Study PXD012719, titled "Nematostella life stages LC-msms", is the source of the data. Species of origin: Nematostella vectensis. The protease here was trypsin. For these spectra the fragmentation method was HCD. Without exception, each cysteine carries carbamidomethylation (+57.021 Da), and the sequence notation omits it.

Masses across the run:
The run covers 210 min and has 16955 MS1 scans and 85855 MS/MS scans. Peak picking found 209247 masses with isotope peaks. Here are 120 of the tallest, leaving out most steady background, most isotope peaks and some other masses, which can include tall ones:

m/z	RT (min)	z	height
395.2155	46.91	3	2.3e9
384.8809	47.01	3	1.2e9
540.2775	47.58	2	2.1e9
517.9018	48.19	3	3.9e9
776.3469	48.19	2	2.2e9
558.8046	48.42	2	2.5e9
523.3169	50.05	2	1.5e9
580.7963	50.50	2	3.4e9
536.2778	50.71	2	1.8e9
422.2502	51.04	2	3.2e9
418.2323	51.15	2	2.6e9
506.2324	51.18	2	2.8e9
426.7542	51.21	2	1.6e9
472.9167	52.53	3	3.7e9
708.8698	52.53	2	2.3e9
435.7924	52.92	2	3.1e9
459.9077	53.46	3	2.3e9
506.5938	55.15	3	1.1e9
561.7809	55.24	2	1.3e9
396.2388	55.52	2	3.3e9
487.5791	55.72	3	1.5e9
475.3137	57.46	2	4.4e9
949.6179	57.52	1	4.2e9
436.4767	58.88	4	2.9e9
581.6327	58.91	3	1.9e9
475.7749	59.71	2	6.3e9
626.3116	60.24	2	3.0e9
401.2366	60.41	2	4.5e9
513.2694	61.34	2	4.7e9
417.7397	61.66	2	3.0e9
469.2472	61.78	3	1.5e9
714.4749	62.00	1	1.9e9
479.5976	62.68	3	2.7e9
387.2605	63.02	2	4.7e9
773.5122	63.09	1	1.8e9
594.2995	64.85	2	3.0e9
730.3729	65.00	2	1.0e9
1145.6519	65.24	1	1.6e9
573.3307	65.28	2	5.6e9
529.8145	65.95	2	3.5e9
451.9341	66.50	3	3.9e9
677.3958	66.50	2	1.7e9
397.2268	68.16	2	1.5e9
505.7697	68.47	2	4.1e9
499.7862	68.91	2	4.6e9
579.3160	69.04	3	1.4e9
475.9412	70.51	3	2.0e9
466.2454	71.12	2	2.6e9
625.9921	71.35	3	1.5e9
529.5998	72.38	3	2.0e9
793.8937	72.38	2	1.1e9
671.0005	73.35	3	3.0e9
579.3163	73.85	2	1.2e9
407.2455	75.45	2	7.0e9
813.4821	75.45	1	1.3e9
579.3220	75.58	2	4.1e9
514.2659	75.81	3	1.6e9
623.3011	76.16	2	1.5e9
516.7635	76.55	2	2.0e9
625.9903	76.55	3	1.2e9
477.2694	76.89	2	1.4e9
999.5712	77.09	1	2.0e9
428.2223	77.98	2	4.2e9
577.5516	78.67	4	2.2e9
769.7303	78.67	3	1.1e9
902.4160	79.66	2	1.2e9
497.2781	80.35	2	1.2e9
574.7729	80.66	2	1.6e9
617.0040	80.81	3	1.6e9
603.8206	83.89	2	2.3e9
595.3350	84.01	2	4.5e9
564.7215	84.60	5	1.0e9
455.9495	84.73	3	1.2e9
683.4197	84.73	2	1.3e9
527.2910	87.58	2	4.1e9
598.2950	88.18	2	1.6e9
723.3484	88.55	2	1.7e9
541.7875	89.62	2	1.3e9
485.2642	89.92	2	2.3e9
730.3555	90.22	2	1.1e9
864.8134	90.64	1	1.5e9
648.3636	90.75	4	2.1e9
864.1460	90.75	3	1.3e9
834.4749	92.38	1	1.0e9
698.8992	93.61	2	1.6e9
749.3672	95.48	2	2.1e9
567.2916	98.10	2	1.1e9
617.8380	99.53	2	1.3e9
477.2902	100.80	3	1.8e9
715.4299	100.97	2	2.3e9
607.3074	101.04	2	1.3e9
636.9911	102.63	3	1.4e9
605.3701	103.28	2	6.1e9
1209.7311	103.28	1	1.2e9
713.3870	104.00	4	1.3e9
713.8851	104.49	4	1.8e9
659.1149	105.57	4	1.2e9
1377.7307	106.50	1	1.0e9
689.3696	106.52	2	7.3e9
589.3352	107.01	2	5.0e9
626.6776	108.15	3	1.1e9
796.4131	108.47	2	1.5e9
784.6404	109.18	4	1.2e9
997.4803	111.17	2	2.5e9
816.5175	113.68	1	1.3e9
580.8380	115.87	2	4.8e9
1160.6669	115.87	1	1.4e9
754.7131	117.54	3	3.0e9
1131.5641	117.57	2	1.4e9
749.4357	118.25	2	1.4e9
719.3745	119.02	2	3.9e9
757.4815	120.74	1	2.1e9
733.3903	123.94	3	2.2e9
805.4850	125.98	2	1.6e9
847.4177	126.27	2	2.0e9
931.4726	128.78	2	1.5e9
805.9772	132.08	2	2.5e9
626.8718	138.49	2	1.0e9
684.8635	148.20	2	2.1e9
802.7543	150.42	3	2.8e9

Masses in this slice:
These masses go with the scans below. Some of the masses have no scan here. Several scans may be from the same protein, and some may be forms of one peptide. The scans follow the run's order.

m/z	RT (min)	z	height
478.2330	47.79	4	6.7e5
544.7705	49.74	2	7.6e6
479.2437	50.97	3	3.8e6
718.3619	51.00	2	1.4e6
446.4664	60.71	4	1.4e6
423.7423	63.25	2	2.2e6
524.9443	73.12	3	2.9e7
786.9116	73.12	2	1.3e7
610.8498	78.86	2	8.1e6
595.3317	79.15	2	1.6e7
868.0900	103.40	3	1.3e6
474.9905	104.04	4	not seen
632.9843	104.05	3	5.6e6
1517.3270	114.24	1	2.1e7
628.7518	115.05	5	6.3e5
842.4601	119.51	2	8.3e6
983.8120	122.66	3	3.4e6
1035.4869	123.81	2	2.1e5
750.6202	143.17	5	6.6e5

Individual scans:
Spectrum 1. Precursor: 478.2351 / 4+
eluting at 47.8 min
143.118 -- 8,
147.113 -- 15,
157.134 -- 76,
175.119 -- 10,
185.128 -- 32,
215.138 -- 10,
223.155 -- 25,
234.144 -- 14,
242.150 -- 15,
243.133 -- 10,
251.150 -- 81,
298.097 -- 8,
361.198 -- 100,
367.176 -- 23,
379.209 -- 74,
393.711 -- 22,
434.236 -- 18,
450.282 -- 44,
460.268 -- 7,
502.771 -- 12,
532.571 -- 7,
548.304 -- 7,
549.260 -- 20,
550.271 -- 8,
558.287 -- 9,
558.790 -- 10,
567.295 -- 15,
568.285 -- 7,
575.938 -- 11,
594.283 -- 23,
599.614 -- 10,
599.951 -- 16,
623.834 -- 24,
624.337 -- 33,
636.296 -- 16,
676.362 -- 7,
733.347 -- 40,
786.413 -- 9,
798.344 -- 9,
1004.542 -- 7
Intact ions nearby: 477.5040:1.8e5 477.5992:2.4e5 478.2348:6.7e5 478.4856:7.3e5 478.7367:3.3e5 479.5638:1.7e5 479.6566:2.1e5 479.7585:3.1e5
Best candidate: IALQCHPDKNPSDTSAR (almost certain)
Explained peaks: 175.12 is y1, 434.24 is y4, 549.26 is y5, 636.30 is y6, 733.35 is y7, 367.18 is y7^2, 594.28 is y11^2, 575.94 is y15^3, 599.61 is y16^3, 185.13 is b2, 798.34 is y14-NH3^2, 568.29 is b5-H2O, 157.13 is a2, 599.95 is y16^3 iso1

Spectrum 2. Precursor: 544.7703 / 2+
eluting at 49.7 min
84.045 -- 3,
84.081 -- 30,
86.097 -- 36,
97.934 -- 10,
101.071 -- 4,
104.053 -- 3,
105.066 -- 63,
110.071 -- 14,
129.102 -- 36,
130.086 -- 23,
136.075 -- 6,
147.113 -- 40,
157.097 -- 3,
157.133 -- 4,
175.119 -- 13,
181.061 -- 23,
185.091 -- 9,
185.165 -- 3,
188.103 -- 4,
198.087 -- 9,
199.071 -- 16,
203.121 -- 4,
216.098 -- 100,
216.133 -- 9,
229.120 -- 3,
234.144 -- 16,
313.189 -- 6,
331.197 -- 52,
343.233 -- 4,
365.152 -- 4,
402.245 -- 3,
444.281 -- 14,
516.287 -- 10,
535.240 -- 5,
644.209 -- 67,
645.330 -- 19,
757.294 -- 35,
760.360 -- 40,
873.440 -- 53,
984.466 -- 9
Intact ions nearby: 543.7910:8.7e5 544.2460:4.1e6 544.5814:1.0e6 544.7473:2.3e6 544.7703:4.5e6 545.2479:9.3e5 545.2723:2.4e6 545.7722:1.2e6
Best candidate: not identified

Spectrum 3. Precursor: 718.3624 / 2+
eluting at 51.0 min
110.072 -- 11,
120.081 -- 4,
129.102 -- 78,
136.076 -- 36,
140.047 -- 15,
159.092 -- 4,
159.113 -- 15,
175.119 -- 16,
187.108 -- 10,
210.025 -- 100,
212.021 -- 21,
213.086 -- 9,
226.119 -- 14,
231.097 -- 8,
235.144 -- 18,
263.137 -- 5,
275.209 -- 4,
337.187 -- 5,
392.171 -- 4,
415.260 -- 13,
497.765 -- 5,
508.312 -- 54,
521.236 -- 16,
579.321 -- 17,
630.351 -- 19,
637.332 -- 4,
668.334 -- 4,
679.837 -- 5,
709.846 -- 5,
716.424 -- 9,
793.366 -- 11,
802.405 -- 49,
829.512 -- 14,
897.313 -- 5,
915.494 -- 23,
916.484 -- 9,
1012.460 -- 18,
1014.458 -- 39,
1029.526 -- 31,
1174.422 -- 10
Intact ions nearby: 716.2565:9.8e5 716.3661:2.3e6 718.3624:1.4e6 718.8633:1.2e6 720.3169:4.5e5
Best candidate: YDKNIGDEQVVR (almost certain)
Explained peaks: 175.12 is y1, 630.35 is y5, 802.41 is y7, 915.49 is y8, 1029.53 is y9, 579.32 is y10^2, 521.24 is b4, 709.85 is precursor-NH3^2, 136.08 is Imm-Y

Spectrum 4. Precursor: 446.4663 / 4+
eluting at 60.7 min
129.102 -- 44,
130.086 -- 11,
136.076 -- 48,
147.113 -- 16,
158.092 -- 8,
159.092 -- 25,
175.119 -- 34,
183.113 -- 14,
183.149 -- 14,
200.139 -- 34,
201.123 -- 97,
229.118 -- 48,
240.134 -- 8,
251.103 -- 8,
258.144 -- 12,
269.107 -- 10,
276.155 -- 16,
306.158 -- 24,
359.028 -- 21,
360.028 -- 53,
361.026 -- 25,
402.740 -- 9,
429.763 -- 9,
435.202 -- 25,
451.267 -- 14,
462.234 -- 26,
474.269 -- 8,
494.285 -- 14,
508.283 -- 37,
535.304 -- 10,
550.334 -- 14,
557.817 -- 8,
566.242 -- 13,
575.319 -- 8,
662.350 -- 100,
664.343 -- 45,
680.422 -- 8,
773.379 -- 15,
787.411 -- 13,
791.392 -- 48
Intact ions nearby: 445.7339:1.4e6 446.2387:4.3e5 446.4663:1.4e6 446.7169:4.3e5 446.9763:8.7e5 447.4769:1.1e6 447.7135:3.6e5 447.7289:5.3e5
Best candidate: YMHISNDDEKVYLR (about even)
Explained peaks: 175.12 is y1, 451.27 is y3, 550.33 is y4, 158.09 is y1-NH3, 136.08 is Imm-Y

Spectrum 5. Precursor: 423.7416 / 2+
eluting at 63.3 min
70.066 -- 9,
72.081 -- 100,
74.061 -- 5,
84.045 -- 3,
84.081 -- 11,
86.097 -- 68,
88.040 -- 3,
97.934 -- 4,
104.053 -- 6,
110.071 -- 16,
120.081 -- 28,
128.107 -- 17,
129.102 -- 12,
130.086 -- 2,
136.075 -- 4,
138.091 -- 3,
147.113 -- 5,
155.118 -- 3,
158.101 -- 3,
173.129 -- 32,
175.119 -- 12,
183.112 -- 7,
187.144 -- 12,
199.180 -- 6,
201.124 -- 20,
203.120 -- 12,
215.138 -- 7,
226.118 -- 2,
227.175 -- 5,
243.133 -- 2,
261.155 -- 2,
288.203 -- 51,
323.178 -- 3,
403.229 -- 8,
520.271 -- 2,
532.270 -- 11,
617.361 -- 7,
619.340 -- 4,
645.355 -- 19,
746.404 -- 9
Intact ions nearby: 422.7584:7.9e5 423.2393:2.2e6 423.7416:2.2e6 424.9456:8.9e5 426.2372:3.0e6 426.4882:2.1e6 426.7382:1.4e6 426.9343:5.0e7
Best candidate: no confident match

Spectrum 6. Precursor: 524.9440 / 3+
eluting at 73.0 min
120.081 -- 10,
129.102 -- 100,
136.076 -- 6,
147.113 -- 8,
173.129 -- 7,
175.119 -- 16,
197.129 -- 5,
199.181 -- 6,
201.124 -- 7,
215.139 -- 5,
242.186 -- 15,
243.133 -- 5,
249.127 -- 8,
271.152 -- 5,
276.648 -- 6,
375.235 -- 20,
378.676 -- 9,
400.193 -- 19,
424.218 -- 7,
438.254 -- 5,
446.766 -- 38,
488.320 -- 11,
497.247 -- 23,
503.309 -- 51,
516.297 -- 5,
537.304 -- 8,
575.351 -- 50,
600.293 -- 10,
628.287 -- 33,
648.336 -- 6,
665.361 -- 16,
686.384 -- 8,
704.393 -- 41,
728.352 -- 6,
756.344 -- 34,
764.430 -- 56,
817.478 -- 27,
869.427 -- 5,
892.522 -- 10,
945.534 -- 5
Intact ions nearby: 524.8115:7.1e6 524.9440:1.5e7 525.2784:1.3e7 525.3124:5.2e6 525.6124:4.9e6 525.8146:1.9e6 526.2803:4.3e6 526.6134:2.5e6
Best candidate: NREPMQLESLSIR (almost certain)
Explained peaks: 175.12 is y1, 375.24 is y3, 488.32 is y4, 575.35 is y5, 704.39 is y6, 817.48 is y7, 945.53 is y8, 271.15 is b2, 400.19 is b3, 497.25 is b4, 249.13 is b4^2, 628.29 is b5, 756.34 is b6, 378.68 is b6^2, 869.43 is b7, 686.38 is y6-H2O, 600.29 is a5, 728.35 is a6, 173.13 is internal SL-CO, 201.12 is internal SL, 215.14 is internal LE-CO, 243.13 is internal LE

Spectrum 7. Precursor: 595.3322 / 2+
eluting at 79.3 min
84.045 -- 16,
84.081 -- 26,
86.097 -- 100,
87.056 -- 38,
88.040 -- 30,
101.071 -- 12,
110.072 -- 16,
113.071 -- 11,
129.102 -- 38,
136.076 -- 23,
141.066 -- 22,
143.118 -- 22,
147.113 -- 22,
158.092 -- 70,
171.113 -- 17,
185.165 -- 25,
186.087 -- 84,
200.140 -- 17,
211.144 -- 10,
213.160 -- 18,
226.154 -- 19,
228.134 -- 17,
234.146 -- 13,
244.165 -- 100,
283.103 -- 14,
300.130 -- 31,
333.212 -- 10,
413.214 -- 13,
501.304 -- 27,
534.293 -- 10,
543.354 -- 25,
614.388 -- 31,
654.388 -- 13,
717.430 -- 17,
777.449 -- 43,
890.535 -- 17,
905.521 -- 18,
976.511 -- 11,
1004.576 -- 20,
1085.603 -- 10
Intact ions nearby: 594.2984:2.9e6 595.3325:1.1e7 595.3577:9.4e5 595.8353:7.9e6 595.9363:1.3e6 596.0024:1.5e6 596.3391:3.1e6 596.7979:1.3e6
Best candidate: NANLYISGLPK (almost certain)
Explained peaks: 147.11 is y1, 244.17 is y2, 501.30 is y5, 614.39 is y6, 777.45 is y7, 890.54 is y8, 1004.58 is y9, 186.09 is b2, 300.13 is b3, 413.21 is b4, 129.10 is y1-H2O, 226.15 is y2-H2O, 283.10 is b3-NH3, 87.06 is a1, 158.09 is a2, 143.12 is internal GL-CO, 171.11 is internal GL, 200.14 is internal NL-CO, 211.14 is internal LP, 228.13 is internal NL, 84.08 is Imm-K-NH3, 86.10 is Imm-L/I, 136.08 is Imm-Y

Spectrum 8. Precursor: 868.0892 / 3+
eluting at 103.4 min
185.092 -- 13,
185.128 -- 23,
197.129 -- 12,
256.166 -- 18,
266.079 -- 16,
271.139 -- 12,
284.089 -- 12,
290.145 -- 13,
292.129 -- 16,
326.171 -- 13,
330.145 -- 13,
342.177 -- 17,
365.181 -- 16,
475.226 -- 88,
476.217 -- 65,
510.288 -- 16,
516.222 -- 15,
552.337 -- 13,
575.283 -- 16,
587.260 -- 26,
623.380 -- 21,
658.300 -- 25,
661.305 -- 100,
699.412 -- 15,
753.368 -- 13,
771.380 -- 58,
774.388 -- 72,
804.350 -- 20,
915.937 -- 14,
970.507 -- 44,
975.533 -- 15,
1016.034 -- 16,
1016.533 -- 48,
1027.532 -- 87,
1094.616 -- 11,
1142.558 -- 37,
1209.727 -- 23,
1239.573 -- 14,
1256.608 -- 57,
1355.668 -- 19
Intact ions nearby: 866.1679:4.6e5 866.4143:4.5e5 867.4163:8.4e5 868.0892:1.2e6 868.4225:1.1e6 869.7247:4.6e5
Best candidate: AIAAGACGVPSYQVNDGPVLWGQDR via the M+1 peak (almost certain)
Explained peaks: 290.15 is y2, 475.23 is y4, 661.31 is y5, 774.39 is y6, 970.51 is y8, 1027.53 is y9, 1142.56 is y10, 1256.61 is y11, 1355.67 is y12, 915.94 is y16^2, 185.13 is b2, 256.17 is b3, 771.38 is b9, 1239.57 is y11-NH3, 753.37 is b9-H2O, 185.09 is internal PS, 197.13 is internal VP, 271.14 is internal AAGA, 292.13 is internal YQ, 342.18 is internal QVN, 476.22 is internal PSYQ, 575.28 is internal PSYQV

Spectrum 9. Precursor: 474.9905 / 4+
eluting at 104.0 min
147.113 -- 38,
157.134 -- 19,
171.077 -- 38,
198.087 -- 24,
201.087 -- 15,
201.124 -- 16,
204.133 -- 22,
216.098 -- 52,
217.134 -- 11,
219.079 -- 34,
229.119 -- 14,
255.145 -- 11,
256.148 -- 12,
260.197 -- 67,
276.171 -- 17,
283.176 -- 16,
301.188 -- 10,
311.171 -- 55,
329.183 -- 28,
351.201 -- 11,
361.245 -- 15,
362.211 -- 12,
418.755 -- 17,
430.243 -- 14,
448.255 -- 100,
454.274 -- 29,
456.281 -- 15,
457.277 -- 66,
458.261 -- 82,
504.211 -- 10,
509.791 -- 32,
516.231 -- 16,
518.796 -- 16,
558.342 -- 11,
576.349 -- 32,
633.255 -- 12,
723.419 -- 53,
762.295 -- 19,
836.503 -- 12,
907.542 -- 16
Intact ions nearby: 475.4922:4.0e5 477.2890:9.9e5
Best candidate: DMKEEEVEALFKPFGK (almost certain)
Explained peaks: 147.11 is y1, 204.13 is y2, 351.20 is y3, 448.26 is y4, 576.35 is y5, 723.42 is y6, 362.21 is y6^2, 836.50 is y7, 418.76 is y7^2, 907.54 is y8, 454.27 is y8^2, 518.80 is y9^2, 504.21 is b4, 633.26 is b5, 762.30 is b6, 430.24 is y4-H2O, 509.79 is y9-H2O^2, 219.08 is a2, 201.09 is internal EA, 201.12 is internal EV-CO, 229.12 is internal EV, 276.17 is internal FK, 516.23 is internal KEEE

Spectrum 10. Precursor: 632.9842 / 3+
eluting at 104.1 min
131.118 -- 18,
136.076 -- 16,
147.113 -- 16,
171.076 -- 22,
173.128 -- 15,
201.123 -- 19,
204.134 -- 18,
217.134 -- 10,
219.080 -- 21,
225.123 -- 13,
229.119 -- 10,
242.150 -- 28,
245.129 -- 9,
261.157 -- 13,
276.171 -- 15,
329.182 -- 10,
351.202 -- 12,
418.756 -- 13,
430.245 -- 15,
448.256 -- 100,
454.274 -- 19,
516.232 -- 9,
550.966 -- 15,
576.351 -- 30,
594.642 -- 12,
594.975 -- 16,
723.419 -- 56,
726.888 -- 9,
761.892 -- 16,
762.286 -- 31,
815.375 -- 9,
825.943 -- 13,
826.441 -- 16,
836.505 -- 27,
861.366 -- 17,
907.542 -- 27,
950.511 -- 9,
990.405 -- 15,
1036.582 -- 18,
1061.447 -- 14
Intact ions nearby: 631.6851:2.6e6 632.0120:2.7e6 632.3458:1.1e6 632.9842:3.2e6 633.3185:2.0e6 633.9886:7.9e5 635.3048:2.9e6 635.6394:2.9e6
The same neutral mass as scan 9, in a different charge state and at about the same time. Recurring here: scan 9's y3, y4, y5, y6, y7, y7^2, y8 and y8^2.
Best candidate: DMKEEEVEALFKPFGK (almost certain)
Explained peaks: 147.11 is y1, 204.13 is y2, 351.20 is y3, 448.26 is y4, 576.35 is y5, 723.42 is y6, 836.51 is y7, 418.76 is y7^2, 907.54 is y8, 454.27 is y8^2, 1036.58 is y9, 761.89 is y13^2, 825.94 is y14^2, 550.97 is y14^3, 594.64 is y15^3, 861.37 is b7, 990.41 is b8, 1061.45 is b9, 430.25 is y4-H2O, 219.08 is a2, 201.12 is internal EV-CO, 217.13 is internal PF-CO, 229.12 is internal EV, 245.13 is internal PF, 276.17 is internal FK, 516.23 is internal KEEE, 594.98 is y15^3 iso1, 826.44 is y14^2 iso1

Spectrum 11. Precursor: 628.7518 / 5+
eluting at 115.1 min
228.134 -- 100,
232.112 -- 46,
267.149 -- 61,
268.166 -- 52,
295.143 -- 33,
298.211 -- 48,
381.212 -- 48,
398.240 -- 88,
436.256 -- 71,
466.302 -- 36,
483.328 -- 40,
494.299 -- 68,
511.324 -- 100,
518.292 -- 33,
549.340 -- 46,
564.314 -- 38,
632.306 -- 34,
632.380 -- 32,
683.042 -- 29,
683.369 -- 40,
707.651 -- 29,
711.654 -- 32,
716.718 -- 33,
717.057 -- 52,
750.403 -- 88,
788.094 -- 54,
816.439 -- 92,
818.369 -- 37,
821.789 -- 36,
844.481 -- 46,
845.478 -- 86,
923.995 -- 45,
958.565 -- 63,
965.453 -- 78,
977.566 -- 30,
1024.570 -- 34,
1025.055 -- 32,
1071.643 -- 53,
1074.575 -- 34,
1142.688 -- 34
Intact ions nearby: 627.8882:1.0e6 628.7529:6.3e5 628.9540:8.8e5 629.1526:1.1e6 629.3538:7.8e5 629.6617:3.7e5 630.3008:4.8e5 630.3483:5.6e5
Best candidate: GAPAPGILTLTTSLSKPFCHLDKYPTLLK (highly likely)
Explained peaks: 977.57 is y8, 816.44 is y13^2, 924.00 is y15^2, 683.04 is y17^3, 1074.58 is y18^2, 716.72 is y18^3, 750.40 is y19^3, 788.09 is y20^3, 821.79 is y21^3, 564.31 is b7, 268.17 is internal PGI, 436.26 is internal PAPGI, 549.34 is internal PAPGIL, 717.06 is y18^3 iso1

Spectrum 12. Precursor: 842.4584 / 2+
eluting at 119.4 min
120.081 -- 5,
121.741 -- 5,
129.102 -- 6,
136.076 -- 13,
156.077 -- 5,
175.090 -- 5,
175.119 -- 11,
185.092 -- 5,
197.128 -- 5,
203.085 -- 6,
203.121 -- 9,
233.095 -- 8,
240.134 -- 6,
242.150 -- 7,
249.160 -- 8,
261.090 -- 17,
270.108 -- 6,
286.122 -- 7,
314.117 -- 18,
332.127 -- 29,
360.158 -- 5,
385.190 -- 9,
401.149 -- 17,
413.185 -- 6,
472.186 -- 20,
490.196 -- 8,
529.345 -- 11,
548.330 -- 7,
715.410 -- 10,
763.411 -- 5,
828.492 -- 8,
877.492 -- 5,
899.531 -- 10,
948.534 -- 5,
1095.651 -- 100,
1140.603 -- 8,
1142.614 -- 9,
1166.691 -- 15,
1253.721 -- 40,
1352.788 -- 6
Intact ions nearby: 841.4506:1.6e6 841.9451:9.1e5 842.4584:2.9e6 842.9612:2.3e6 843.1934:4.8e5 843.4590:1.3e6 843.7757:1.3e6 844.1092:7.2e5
Best candidate: EMAVSAPVAIADIVAAR (almost certain)
Explained peaks: 175.12 is y1, 529.35 is y5, 715.41 is y7, 828.49 is y8, 899.53 is y9, 1095.65 is y11, 548.33 is y11^2, 1166.69 is y12, 1253.72 is y13, 1352.79 is y14, 261.09 is b2, 332.13 is b3, 314.12 is b3-H2O, 413.19 is b4-H2O, 233.10 is a2, 175.09 is internal MA-CO, 197.13 is internal PV, 203.09 is internal MA, 242.15 is internal VAA

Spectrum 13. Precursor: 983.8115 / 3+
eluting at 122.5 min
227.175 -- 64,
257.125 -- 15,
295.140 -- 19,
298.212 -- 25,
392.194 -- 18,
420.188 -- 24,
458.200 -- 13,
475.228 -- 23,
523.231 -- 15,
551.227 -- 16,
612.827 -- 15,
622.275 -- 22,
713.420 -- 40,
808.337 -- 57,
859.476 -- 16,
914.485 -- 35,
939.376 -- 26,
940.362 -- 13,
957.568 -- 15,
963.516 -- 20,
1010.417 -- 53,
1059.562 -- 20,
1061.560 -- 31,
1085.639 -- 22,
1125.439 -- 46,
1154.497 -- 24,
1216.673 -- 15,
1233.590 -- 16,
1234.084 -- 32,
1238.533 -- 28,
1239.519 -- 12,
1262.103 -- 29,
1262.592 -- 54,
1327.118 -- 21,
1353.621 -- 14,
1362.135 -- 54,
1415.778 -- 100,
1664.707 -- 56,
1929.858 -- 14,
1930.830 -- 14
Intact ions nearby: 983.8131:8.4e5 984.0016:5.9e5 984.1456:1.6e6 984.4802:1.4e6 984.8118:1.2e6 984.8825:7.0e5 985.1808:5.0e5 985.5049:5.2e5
Best candidate: IIAEGPNLVIHQPDDVLDAMGEWCTR (highly likely)
Explained peaks: 622.28 is y4, 808.34 is y6, 939.38 is y7, 1010.42 is y8, 1125.44 is y9, 1238.53 is y10, 1664.71 is y14, 1929.86 is y16, 1233.59 is y21^2, 1262.10 is y22^2, 1362.14 is y24^2, 227.18 is b2, 298.21 is b3, 1353.62 is y24-NH3^2, 1234.08 is y21^2 iso1

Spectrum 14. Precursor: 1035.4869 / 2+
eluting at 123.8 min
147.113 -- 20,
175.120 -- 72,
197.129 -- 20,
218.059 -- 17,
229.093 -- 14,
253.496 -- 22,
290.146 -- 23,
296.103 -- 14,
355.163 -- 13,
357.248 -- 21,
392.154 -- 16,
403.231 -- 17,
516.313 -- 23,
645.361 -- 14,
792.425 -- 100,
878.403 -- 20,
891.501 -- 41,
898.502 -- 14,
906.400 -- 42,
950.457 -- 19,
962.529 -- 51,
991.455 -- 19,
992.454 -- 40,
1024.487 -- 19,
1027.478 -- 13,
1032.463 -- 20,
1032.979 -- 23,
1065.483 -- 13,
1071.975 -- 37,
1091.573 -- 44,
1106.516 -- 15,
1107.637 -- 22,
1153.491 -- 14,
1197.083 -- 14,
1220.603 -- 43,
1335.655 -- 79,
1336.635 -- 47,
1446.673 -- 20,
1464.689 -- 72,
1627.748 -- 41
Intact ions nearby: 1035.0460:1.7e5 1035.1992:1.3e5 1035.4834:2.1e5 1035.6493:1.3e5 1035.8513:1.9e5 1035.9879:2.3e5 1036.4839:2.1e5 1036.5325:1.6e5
Best candidate: LTNNYEDEEAVFELIDR (almost certain)
Explained peaks: 175.12 is y1, 290.15 is y2, 403.23 is y3, 516.31 is y4, 645.36 is y5, 792.43 is y6, 891.50 is y7, 962.53 is y8, 1091.57 is y9, 1220.60 is y10, 1335.66 is y11, 1464.69 is y12, 1627.75 is y13, 1446.67 is y12-H2O, 197.13 is b2-H2O, 229.09 is internal NN, 392.15 is internal NNY

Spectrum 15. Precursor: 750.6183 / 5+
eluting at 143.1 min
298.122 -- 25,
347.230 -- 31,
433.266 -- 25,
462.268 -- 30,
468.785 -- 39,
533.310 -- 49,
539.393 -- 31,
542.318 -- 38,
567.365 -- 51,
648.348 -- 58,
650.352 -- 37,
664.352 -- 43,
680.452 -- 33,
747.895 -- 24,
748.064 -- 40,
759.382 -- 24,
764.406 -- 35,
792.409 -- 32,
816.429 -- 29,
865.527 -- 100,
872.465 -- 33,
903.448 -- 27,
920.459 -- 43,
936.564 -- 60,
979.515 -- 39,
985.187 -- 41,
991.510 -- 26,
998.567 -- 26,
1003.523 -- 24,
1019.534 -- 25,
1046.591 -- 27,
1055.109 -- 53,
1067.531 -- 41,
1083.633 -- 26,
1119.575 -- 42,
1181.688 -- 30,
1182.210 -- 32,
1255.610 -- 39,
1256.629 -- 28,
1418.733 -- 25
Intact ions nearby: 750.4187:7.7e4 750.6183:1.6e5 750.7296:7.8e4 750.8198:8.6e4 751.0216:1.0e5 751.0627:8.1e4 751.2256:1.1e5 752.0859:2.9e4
Best candidate: unidentified

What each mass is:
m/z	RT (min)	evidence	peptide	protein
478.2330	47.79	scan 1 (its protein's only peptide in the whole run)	IALQCHPDKNPSDTSAR	Uncharacterized protein (A7SDW4) (rests on one peptide)
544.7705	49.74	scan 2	unknown	-
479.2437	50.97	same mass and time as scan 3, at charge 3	YDKNIGDEQVVR	C2H2-type domain-containing protein (A7S8K4)
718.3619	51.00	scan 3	YDKNIGDEQVVR	C2H2-type domain-containing protein (A7S8K4)
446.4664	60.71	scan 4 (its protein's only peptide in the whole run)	YMHISNDDEKVYLR (uncertain)	C3H1-type domain-containing protein (A7S573), if the peptide is right (rests on one peptide)
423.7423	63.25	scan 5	unknown	-
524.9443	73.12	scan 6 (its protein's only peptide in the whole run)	NREPMQLESLSIR	Small nuclear ribonucleoprotein Sm D1 (A7T8X0) (rests on one peptide)
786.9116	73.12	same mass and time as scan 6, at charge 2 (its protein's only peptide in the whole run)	NREPMQLESLSIR	Small nuclear ribonucleoprotein Sm D1 (A7T8X0) (rests on one peptide)
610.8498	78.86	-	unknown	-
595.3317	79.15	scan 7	NANLYISGLPK	Elav-like protein (A0A1C9KCT6)
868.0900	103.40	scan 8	AIAAGACGVPSYQVNDGPVLWGQDR via the M+1 peak	C2H2-type domain-containing protein (A7S8K4)
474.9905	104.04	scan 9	DMKEEEVEALFKPFGK	Elav-like protein (A0A1C9KCT6)
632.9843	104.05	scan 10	DMKEEEVEALFKPFGK	Elav-like protein (A0A1C9KCT6)
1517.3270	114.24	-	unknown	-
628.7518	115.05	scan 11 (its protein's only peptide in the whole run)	GAPAPGILTLTTSLSKPFCHLDKYPTLLK	Rho guanine nucleotide exchange factor 7 (A7SKW6) (rests on one peptide)
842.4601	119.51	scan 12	EMAVSAPVAIADIVAAR	Protein FAM98A (A7SIL8)
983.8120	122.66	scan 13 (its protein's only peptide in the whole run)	IIAEGPNLVIHQPDDVLDAMGEWCTR	Exonuclease domain-containing protein (A7SA98) (rests on one peptide)
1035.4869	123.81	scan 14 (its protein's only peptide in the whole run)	LTNNYEDEEAVFELIDR	Phospholipid/glycerol acyltransferase domain-containing protein (A7RI88) (rests on one peptide)
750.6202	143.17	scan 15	unknown	-

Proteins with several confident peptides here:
- Scans 3 and 8: 2 peptides of C2H2-type domain-containing protein (NEMVEDRAFT_v1g243590, A7S8K4). These scans cover residues 478-489 and 522-546 of its 571 residues.
- Scans 7, 9 and 10: 2 peptides of Elav-like protein (A0A1C9KCT6). These scans cover residues 161-187 of its 301 residues.